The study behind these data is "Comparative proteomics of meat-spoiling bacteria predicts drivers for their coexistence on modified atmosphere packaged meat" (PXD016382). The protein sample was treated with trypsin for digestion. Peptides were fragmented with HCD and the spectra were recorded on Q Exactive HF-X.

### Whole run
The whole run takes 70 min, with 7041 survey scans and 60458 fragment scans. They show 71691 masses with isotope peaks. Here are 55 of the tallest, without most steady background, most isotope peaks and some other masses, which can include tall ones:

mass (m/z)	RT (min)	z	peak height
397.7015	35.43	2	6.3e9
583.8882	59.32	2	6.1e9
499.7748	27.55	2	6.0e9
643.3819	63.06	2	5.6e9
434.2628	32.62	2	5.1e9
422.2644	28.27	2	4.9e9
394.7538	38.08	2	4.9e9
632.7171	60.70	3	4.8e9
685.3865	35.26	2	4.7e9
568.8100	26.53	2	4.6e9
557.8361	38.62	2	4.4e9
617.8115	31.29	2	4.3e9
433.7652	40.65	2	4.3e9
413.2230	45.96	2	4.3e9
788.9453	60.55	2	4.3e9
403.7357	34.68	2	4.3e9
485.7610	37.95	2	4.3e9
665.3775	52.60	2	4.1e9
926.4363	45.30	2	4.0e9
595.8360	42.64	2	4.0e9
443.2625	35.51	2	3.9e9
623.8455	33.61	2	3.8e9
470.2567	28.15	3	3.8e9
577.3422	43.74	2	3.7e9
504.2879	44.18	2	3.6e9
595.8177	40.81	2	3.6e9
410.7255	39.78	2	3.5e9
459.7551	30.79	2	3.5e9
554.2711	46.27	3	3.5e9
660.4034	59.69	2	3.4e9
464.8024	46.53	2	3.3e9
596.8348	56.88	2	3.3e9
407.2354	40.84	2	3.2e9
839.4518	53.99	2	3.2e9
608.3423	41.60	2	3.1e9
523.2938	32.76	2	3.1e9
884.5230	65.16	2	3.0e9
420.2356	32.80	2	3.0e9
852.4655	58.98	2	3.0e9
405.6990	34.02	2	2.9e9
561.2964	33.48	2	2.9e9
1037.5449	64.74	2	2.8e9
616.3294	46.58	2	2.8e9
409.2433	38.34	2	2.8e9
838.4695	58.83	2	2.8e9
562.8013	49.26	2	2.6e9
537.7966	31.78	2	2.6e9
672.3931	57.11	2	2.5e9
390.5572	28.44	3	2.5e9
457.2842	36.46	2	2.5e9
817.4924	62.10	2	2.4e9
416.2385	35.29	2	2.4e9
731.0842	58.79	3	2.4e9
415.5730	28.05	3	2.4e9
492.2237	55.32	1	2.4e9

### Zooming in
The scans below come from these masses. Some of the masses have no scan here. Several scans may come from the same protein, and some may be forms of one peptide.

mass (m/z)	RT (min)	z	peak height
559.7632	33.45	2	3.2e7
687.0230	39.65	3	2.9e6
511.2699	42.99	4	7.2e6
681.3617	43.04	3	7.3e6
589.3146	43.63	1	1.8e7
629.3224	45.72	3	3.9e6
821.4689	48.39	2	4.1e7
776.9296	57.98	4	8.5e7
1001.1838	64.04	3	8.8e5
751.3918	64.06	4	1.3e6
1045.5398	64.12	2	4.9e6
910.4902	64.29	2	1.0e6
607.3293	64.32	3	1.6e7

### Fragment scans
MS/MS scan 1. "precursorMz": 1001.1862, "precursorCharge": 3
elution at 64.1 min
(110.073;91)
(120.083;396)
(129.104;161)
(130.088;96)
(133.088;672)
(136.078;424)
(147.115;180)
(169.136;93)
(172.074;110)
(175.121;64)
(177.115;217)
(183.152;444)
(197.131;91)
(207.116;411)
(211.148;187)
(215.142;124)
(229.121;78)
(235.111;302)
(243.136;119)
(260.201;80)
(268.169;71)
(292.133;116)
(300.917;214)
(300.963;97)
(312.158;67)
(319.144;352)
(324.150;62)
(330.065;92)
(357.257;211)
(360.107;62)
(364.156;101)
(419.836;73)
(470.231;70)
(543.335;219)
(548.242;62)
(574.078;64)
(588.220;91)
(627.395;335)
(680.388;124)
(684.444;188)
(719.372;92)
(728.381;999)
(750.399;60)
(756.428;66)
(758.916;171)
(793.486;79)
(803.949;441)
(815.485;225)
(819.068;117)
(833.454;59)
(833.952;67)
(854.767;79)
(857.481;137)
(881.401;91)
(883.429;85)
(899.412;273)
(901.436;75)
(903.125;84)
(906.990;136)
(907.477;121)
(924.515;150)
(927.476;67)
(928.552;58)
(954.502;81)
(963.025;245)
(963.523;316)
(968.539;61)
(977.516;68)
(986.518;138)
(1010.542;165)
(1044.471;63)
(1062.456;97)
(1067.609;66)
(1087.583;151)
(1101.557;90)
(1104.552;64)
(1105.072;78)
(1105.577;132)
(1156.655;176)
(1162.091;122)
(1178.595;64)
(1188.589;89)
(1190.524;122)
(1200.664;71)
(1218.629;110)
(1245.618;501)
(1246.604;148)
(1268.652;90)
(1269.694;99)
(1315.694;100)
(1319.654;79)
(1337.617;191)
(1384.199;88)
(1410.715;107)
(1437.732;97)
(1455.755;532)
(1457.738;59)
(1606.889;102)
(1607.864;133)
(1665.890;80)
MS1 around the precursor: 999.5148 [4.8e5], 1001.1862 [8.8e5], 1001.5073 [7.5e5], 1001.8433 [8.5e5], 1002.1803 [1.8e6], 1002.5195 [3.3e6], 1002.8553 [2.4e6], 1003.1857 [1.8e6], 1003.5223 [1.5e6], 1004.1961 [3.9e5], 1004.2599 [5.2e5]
Peak assignments: imm(H) (110.073), y1-H2O (129.104), y1-NH3 (130.088), imm(Y) (136.078), y1 (147.115), a2 (207.116), b2 (235.111), y2 (260.201), y3 (357.257), b3 (364.156), y4 (543.335), b5-H2O (548.242), y5 (680.388), y6 (793.486), b15++ (901.436), y7-NH3 (907.477), y7 (924.515), y8 (1087.583), y17++ (1104.552), y18++ (1162.091), y9 (1200.664), y19++ (1218.629), y10 (1315.694), y21++ (1319.654), y22++ (1384.199)
ID: AYETTLN[+0.9840]EMKLDYLDLYMIHWPIK (prob. 85%); or AYETTLNEMKLDYLDLYMIHWPIK with an M+1 precursor (prob. 5%)
A deamidated peptide is hard to tell from a heavier isotope of the unmodified one.

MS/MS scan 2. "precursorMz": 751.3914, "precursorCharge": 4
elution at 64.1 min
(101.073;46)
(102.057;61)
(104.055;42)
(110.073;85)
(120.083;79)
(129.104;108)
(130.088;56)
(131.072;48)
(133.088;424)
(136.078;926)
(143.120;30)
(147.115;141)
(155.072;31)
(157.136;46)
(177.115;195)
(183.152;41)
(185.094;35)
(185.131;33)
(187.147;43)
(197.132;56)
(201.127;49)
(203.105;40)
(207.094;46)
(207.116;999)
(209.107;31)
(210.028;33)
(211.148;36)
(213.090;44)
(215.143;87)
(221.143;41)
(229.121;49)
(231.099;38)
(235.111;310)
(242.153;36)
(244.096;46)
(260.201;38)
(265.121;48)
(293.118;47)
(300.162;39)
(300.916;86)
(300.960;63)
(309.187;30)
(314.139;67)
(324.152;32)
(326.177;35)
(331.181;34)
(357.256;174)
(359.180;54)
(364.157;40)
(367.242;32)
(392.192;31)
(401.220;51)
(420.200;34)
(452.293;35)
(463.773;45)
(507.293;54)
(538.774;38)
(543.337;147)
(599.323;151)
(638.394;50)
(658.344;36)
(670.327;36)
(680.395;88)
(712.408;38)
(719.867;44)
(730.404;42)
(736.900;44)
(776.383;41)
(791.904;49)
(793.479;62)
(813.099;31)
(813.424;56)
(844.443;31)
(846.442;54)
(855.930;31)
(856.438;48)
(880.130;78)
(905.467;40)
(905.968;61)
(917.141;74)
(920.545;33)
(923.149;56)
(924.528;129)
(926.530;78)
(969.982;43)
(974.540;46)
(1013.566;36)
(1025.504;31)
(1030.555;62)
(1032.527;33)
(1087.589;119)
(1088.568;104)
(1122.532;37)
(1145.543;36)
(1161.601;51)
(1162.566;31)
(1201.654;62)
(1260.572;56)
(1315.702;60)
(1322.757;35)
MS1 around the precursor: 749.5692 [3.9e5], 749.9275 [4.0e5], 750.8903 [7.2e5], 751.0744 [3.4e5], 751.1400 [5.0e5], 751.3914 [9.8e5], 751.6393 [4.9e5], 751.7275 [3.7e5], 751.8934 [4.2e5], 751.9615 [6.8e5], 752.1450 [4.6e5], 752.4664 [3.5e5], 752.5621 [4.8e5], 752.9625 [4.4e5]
Peak assignments: imm(E) (102.057), imm(M) (104.055), imm(H) (110.073), y1-H2O (129.104), y1-NH3 (130.088), imm(Y) (136.078), y1 (147.115), int. PI-CO (183.152), int. TT-H2O (185.094), int. TL-CO (187.147), int. TL-H2O (197.132), int. LD-CO (201.127), int. TT (203.105), a2 (207.116), int. PI (211.148), int. ET-H2O (213.090), int. TL (215.143), int. LD (229.121), int. ET (231.099), b2 (235.111), int. NE (244.096), y2 (260.201), int. YE-CO (265.121), int. YE (293.118), int. HW (324.152), y3 (357.256), b3 (364.157), y4 (543.337), y5 (680.395), y6 (793.479), y7 (924.528), y15++ (974.540), y8 (1087.589), y18++ (1161.601), y10 (1315.702)
ID: AYETTLNEMKLDYLDLYMIHWPIK with an M+2 precursor (prob. 98%)

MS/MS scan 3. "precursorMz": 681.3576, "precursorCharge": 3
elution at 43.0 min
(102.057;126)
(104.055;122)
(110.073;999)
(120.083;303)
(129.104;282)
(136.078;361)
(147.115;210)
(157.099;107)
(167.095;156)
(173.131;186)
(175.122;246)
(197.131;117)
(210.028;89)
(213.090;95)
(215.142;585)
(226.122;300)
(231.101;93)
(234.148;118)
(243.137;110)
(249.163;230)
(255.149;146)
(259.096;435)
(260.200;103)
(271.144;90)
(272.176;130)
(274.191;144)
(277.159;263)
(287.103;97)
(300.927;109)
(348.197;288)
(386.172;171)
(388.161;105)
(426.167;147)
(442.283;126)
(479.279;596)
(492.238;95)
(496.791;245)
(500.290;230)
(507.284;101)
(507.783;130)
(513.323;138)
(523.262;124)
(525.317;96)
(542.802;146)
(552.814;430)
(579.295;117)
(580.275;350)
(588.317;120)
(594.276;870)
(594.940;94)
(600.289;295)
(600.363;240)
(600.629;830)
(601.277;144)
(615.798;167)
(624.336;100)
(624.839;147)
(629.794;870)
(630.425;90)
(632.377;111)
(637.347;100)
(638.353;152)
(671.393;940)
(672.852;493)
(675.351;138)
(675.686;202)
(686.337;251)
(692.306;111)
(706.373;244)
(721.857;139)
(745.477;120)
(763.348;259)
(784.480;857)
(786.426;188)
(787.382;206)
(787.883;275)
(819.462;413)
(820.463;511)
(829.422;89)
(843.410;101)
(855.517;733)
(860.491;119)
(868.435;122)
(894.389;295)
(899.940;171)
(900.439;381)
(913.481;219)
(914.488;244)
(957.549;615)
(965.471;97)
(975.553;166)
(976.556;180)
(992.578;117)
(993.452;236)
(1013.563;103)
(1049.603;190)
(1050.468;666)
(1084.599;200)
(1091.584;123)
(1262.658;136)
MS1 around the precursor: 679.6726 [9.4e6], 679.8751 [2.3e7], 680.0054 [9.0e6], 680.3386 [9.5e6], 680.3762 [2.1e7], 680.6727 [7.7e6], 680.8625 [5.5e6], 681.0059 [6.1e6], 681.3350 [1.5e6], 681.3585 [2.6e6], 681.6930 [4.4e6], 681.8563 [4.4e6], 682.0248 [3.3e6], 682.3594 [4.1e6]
Peak assignments: imm(E) (102.057), imm(M) (104.055), imm(H) (110.073), imm(Y) (136.078), y1 (175.122), y2-NH3 (255.149), y2 (272.176), y4 (442.283), y10++ (496.791), y5 (513.323), b10++ (594.276), b11++ (629.794), y7 (671.393), prec-H2O+++ (675.351), prec-NH3+++ (675.686), b12++ (686.337), b5 (692.306), b13++ (721.857), b6 (763.348), y8 (784.480), y9 (855.517), b7 (894.389), a8 (965.471), y10-NH3 (975.553), y10-NH3 isotope (976.556), y10 (992.578), b8 (993.452), y11 (1049.603)
ID: RYENEAMVGHAIASAGIPR (prob. 99%)

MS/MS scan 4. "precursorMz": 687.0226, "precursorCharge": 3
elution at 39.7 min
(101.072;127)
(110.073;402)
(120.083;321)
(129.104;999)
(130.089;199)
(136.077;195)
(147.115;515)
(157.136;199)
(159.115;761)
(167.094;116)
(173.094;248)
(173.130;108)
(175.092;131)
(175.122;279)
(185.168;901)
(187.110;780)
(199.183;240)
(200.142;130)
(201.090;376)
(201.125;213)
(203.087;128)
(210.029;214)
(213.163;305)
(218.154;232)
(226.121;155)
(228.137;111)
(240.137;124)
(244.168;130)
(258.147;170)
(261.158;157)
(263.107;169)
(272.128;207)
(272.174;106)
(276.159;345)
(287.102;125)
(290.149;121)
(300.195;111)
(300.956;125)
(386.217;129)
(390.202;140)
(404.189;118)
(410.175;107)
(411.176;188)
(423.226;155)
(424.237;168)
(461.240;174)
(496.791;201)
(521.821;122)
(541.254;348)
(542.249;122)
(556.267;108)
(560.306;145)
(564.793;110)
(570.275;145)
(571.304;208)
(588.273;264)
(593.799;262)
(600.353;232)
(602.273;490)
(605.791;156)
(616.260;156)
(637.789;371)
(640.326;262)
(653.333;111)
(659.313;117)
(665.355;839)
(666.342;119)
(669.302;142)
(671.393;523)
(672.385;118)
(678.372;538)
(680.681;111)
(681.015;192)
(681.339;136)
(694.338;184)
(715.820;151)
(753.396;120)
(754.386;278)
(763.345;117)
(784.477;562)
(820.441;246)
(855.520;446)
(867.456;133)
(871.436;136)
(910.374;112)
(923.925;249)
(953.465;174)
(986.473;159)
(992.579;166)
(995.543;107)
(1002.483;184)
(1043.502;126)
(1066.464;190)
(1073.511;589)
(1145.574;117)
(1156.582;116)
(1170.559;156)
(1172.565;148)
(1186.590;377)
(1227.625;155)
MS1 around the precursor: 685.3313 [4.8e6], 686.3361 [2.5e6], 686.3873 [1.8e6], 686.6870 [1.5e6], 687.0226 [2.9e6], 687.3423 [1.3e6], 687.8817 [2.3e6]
Peak assignments: imm(H) (110.073), imm(Y) (136.077), y1 (175.122), y2 (272.174), y10++ (496.791), y6 (600.353), b10++ (602.273), b11++ (637.789), prec-CH4SO+++ (665.355), y7 (671.393), prec-H2O+++ (680.681), prec-NH3+++ (681.015), b12++ (694.338), b6 (763.345), y8 (784.477), y9 (855.520), b7 (910.374), y10 (992.579), b9 (1066.464)
ID: RYENEAM[+15.9949]VGHAIASAGIPR with an M+1 precursor (prob. 99%)

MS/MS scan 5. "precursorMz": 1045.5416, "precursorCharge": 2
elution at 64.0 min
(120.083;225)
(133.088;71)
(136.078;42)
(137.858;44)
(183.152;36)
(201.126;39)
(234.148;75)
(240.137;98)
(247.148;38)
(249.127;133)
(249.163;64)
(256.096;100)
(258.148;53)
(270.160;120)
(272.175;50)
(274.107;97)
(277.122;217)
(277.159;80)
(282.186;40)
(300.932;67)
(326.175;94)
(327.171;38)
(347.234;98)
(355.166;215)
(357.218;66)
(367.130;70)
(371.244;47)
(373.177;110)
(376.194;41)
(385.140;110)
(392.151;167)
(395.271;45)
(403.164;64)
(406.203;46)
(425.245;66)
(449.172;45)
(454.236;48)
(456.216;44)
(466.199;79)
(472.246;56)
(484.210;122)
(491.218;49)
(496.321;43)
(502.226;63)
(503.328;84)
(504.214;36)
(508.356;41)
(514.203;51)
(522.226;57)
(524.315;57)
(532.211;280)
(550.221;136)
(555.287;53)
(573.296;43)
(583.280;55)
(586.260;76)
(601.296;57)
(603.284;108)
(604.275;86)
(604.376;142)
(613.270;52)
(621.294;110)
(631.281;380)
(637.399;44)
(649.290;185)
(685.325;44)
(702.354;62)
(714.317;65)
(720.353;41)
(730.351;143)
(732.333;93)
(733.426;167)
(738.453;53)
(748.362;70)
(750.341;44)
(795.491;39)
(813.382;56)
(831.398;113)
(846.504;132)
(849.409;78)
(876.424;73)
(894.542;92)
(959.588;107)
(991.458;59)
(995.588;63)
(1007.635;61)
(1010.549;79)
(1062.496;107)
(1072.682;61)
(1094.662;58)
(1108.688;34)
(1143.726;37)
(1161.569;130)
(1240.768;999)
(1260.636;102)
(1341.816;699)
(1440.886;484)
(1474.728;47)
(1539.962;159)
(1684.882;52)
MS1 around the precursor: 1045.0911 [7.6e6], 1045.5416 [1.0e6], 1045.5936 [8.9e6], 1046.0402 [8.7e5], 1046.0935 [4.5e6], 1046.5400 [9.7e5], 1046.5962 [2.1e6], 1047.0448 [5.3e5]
Peak assignments: nothing assigned
ID: no peptide assigned

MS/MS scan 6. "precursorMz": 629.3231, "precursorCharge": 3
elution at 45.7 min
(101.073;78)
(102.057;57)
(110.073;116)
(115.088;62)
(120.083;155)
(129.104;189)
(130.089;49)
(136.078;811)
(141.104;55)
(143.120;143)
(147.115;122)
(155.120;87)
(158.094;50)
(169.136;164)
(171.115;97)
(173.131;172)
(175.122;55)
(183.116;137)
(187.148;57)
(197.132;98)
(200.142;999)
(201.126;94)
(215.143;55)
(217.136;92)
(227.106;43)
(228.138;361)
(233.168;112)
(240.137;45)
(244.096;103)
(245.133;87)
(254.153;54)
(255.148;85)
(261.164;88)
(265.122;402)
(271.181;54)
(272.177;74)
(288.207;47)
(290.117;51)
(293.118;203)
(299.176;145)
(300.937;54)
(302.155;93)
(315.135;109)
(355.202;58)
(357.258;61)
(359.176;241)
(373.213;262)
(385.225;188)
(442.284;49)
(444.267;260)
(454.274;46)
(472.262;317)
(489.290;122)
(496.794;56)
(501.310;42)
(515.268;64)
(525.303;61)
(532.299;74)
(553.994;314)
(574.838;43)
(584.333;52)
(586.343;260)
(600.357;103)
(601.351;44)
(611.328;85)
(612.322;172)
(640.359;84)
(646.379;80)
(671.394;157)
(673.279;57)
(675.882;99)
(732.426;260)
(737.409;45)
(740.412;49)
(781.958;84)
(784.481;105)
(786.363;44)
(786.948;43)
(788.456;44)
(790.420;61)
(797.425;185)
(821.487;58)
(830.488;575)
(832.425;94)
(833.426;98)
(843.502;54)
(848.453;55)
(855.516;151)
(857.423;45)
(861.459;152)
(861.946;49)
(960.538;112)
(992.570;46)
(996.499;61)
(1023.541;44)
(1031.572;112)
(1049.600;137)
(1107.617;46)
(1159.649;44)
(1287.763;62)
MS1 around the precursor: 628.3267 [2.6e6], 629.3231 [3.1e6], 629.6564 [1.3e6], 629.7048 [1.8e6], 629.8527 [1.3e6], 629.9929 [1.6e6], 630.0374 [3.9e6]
Relative to scan 3, the neutral mass is about 156.10 Da lighter. Shared peaks include that scan's y2, y4, y7, y8, y9, y10, y10++ and y11.
Peak assignments: imm(E) (102.057), imm(H) (110.073), imm(Y) (136.078), y1-NH3 (158.094), y1 (175.122), y2-NH3 (255.148), a2 (265.122), y2 (272.177), b2 (293.118), int. NEA (315.135), y4 (442.284), y10++ (496.794), y11++ (525.303), y12++ (574.838), y6 (600.357), y13++ (640.359), y7 (671.394), y14++ (675.882), y8 (784.481), y16++ (797.425), y9 (855.516), y17++ (861.946), y10 (992.570), y11 (1049.600)
ID: YENEAMVGHAIASAGIPR (prob. 99%)

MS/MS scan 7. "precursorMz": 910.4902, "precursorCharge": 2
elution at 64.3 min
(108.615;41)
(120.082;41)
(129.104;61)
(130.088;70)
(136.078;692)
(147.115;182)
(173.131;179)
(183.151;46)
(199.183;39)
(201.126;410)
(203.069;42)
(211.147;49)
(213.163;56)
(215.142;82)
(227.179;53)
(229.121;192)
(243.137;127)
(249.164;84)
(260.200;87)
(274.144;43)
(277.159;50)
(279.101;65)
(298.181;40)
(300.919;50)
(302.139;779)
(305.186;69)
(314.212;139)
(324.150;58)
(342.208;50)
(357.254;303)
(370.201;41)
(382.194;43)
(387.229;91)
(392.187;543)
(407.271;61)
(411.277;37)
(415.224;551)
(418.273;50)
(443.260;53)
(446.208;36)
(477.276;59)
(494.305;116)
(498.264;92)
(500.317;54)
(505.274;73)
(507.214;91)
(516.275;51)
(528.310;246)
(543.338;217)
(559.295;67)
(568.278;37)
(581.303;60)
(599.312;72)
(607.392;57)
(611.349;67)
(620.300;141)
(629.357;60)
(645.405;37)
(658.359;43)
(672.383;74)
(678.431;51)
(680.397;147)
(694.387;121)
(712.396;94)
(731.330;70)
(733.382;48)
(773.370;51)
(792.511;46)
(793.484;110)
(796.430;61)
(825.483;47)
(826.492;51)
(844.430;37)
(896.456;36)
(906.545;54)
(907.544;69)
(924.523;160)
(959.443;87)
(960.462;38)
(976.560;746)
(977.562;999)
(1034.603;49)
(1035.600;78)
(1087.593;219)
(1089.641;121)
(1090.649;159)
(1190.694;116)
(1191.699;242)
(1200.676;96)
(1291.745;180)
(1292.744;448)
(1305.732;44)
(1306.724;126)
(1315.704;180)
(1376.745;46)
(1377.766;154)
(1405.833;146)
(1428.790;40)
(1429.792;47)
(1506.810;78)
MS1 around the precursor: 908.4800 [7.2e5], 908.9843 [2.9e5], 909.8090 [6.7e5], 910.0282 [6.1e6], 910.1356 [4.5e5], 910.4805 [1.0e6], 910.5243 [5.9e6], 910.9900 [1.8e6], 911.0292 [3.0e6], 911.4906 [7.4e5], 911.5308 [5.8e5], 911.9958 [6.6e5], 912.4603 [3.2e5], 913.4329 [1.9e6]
Relative to scan 1, this peptide measures about 1181.57 Da lighter. Shared peaks include that scan's y3, y4, y5, y6, y7, y8, y9 and y10.
Peak assignments: y1-H2O (129.104), y1-NH3 (130.088), imm(Y) (136.078), y1 (147.115), a2 (201.126), b2 (229.121), y2 (260.200), int. LDL (342.208), y3 (357.254), int. MIH (382.194), b3 (392.187), a4 (477.276), b4 (505.274), int. DYLD (507.214), y4 (543.338), int. MIHW (568.278), b5 (620.300), y10++ (658.359), y5 (680.397), b6 (733.382), y6 (793.484), y12++ (796.430), b7 (896.456), y7 (924.523), y8 (1087.593), y9 (1200.676), y10 (1315.704), y11 (1428.790), y11 isotope (1429.792)
ID: LDYLDLYMIHWPIK (prob. 99%)
Probably co-isolated: SDVLITTIPSFNLLSAK/2 at m/z 910.02, with b2 (203.069), b3 (302.139), y3 (305.186), b4 (415.224), y4 (418.273), b5 (528.310), b6 (629.357), y6 (645.405), y9 (976.560), y10 (1089.641), y11 (1190.694), y12 (1291.745)

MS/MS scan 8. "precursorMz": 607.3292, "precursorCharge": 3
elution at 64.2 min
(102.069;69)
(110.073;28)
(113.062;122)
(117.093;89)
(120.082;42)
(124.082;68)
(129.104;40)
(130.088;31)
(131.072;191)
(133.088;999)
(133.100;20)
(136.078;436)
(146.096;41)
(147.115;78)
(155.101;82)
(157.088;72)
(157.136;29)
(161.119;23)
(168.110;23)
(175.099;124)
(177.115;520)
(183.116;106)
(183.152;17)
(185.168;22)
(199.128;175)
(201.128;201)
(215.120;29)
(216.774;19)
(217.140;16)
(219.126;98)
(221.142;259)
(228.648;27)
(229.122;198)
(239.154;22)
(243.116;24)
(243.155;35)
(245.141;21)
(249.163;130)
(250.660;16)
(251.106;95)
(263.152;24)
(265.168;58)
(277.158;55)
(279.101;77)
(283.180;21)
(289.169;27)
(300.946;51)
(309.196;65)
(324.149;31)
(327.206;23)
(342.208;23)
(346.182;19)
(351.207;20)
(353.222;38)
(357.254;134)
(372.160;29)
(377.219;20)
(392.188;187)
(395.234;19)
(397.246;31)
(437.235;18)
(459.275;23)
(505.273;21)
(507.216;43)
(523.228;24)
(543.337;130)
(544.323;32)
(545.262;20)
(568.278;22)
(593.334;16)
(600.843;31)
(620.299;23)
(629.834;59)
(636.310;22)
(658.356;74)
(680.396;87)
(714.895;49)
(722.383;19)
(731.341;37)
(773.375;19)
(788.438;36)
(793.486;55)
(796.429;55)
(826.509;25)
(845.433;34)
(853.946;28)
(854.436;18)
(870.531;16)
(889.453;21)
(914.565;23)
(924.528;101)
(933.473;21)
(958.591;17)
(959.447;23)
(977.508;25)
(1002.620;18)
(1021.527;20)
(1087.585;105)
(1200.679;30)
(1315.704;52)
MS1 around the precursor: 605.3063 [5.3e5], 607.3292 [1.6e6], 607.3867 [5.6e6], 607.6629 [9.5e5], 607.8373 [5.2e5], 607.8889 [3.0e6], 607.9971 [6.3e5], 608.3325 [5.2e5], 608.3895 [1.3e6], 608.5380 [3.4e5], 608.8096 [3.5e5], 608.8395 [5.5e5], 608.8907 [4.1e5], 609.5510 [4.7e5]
The same neutral mass as scan 7, in a different charge state and at about the same time. The peaks in common include that scan's y5, y6, y7, y8, y9, y10, y10++ and y12++.
Peak assignments: imm(H) (110.073), y1-H2O (129.104), y1-NH3 (130.088), imm(Y) (136.078), y1 (147.115), a2 (201.128), b2 (229.122), int. LDL (342.208), y3 (357.254), b3 (392.188), y6++ (397.246), int. IHW (437.235), b4 (505.273), int. DYLD (507.216), int. DLYM (523.228), y4 (543.337), int. YMIH (545.262), int. MIHW (568.278), y9++ (600.843), b5 (620.299), y10++ (658.356), y5 (680.396), y11++ (714.895), y6 (793.486), y12++ (796.429), y13-NH3++ (845.433), y13++ (853.946), y7 (924.528), y8 (1087.585), y9 (1200.679), y10 (1315.704)
ID: LDYLDLYMIHWPIK (prob. 99%)

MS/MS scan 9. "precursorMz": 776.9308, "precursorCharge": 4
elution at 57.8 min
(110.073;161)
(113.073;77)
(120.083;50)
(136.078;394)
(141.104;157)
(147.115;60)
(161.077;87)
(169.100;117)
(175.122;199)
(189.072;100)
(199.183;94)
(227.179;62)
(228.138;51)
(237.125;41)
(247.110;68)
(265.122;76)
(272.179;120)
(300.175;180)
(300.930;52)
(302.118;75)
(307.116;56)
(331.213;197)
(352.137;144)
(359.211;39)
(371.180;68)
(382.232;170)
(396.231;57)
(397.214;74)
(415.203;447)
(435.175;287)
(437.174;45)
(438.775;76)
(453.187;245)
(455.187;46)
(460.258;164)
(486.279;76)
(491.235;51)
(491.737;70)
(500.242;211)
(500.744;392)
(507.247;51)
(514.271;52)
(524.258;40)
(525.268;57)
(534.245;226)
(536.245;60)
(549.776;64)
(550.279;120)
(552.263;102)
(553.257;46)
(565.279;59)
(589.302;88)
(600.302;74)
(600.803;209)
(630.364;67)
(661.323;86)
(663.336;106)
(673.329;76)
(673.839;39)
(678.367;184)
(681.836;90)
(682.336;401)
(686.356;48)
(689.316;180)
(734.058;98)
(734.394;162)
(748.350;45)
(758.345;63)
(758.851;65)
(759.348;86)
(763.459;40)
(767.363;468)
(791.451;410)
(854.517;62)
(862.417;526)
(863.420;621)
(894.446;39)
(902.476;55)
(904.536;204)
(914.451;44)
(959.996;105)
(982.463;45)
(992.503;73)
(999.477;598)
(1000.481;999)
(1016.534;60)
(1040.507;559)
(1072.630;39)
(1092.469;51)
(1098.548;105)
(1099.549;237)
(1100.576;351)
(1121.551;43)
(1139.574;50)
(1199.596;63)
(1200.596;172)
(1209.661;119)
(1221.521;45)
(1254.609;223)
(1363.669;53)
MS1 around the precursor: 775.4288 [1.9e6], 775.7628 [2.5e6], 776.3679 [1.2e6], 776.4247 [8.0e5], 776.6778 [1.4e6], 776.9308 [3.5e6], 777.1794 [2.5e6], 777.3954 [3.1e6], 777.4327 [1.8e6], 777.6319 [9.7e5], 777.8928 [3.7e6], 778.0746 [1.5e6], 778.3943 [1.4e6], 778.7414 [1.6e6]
Peak assignments: imm(H) (110.073), imm(F) (120.083), imm(Y) (136.078), y1 (147.115), a2 (199.183), b2 (227.179), b7++ (396.231), b6 (678.367), y19+++ (734.058), y19+++ isotope (734.394), a7 (763.459), b7 (791.451), y15++ (902.476), b8 (904.536), y16++ (959.996), y17++ (1016.534), b10 (1072.630), y19++ (1100.576), y10 (1209.661)
ID: LLAEHNIIPAIDQVETHPYFSQVDLIK with an M+1 precursor (prob. 80%)

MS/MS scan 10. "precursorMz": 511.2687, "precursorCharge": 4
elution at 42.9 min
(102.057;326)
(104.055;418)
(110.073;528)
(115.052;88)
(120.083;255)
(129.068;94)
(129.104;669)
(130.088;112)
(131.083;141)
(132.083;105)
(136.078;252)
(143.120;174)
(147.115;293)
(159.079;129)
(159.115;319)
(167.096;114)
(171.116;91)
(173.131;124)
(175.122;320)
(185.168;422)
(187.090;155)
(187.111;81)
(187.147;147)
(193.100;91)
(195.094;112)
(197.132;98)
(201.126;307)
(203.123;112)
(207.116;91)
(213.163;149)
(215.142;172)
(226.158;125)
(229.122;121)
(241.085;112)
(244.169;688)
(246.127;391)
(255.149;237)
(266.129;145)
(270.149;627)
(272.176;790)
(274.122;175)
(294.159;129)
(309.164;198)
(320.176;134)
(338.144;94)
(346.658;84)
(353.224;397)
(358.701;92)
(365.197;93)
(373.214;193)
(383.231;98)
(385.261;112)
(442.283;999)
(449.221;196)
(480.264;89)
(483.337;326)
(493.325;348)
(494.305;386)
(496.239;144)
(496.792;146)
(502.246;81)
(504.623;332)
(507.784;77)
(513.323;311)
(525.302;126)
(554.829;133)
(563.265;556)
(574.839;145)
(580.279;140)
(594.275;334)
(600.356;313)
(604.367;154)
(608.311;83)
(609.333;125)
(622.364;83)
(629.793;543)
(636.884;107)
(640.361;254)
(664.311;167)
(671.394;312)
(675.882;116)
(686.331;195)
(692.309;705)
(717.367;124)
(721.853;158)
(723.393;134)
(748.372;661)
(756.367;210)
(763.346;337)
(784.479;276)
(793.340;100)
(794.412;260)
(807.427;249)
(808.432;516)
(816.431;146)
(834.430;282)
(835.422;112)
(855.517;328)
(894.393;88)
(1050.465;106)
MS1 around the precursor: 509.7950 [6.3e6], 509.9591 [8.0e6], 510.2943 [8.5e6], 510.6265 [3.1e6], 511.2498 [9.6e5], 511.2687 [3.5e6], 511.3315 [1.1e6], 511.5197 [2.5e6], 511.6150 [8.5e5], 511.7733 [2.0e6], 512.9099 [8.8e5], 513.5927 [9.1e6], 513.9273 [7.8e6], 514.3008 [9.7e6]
The same neutral mass as scan 3, in a different charge state and at about the same time. The peaks in common include that scan's y1, y2, y4, y5, y7, y8, y9 and y10++.
Peak assignments: imm(E) (102.057), imm(M) (104.055), imm(H) (110.073), int. AG (129.068), int. AS-CO (131.083), imm(Y) (136.078), int. GI-CO (143.120), int. AS (159.079), int. GI (171.116), y1 (175.122), y2-NH3 (255.149), int. GHA (266.129), y2 (272.176), int. VGH (294.159), b2 (320.176), b5-NH3++ (338.144), b5++ (346.658), int. VGHA (365.197), y3 (385.261), y4 (442.283), b3 (449.221), y10++ (496.792), y5 (513.323), y11++ (525.302), b4 (563.265), y12++ (574.839), b10++ (594.275), y6 (600.356), b11++ (629.793), y13++ (640.361), a5 (664.311), y7 (671.394), y14++ (675.882), b12++ (686.331), b5 (692.309), b13++ (721.853), b14-H2O++ (756.367), b6 (763.346), y8 (784.479), y9 (855.517), b7 (894.393)
ID: RYENEAMVGHAIASAGIPR (prob. 99%)

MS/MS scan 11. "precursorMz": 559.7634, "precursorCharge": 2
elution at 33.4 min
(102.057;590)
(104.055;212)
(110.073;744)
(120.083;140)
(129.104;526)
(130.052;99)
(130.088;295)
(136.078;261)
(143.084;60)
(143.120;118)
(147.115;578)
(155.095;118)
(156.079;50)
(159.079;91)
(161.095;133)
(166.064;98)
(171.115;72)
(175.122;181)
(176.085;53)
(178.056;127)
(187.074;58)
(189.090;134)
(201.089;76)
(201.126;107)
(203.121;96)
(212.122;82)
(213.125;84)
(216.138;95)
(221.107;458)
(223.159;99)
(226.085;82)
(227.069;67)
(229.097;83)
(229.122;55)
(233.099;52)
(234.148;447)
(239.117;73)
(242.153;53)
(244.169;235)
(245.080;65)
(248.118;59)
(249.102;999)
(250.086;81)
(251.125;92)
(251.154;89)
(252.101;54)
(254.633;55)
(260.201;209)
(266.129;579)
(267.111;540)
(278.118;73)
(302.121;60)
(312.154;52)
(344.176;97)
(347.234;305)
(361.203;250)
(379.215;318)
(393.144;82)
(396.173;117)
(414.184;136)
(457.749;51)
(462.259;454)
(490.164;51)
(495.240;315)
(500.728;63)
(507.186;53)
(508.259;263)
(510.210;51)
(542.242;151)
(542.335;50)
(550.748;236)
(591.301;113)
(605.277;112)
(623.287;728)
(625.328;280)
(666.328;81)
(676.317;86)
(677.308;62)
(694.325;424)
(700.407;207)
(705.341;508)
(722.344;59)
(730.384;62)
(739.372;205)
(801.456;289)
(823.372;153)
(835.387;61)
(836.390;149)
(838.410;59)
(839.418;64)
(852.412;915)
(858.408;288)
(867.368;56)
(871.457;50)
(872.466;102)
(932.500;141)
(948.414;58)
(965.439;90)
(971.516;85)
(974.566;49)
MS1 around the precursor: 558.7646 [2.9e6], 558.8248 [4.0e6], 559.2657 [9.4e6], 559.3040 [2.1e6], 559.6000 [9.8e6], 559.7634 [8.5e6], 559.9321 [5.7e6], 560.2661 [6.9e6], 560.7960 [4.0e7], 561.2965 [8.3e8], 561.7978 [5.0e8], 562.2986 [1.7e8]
Peak assignments: a1 (102.057), imm(H) (110.073), imm(F) (120.083), y1 (175.122), a2 (239.117), b2-H2O (249.102), b2 (267.111), y2-NH3 (344.176), y2 (361.203), b3-H2O (396.173), b3 (414.184), y7++ (495.240), y4 (591.301), y5 (705.341), y6-NH3 (835.387), y6 (852.412)
ID: EHFNETWR (prob. 95%)
Probably co-isolated: HQLEDAENNYDLSK/3 at m/z 559.27, with y1 (147.115), y2 (234.148), b2 (266.129), y3 (347.234), b3 (379.215), y4 (462.259), b4 (508.259), b5 (623.287), y5 (625.328), b6 (694.325), y6 (739.372), b7 (823.372)

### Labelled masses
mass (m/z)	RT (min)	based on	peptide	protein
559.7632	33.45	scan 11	EHFNETWR	ytbE
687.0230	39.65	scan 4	RYENEAM[+15.9949]VGHAIASAGIPR with an M+1 precursor	ytbE
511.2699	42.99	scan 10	RYENEAMVGHAIASAGIPR	ytbE
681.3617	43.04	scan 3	RYENEAMVGHAIASAGIPR	ytbE
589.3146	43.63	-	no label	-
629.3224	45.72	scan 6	YENEAMVGHAIASAGIPR	ytbE
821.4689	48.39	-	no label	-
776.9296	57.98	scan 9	LLAEHNIIPAIDQVETHPYFSQVDLIK with an M+1 precursor (uncertain)	ytbE, if the peptide is right
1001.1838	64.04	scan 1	AYETTLN[+0.9840]EMKLDYLDLYMIHWPIK	ytbE
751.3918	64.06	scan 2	AYETTLNEMKLDYLDLYMIHWPIK with an M+2 precursor	ytbE
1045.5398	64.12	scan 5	no label	-
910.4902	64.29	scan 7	LDYLDLYMIHWPIK	ytbE
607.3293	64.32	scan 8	LDYLDLYMIHWPIK	ytbE

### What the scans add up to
- Scans 1, 2, 3, 4, 6, 7, 8, 10 and 11: 5 peptides of Aldo/keto reductase (ytbE, A0A1D2LK16). These scans cover residues 49-67 and 89-120 of its 275 residues. Scan 9 may belong here too.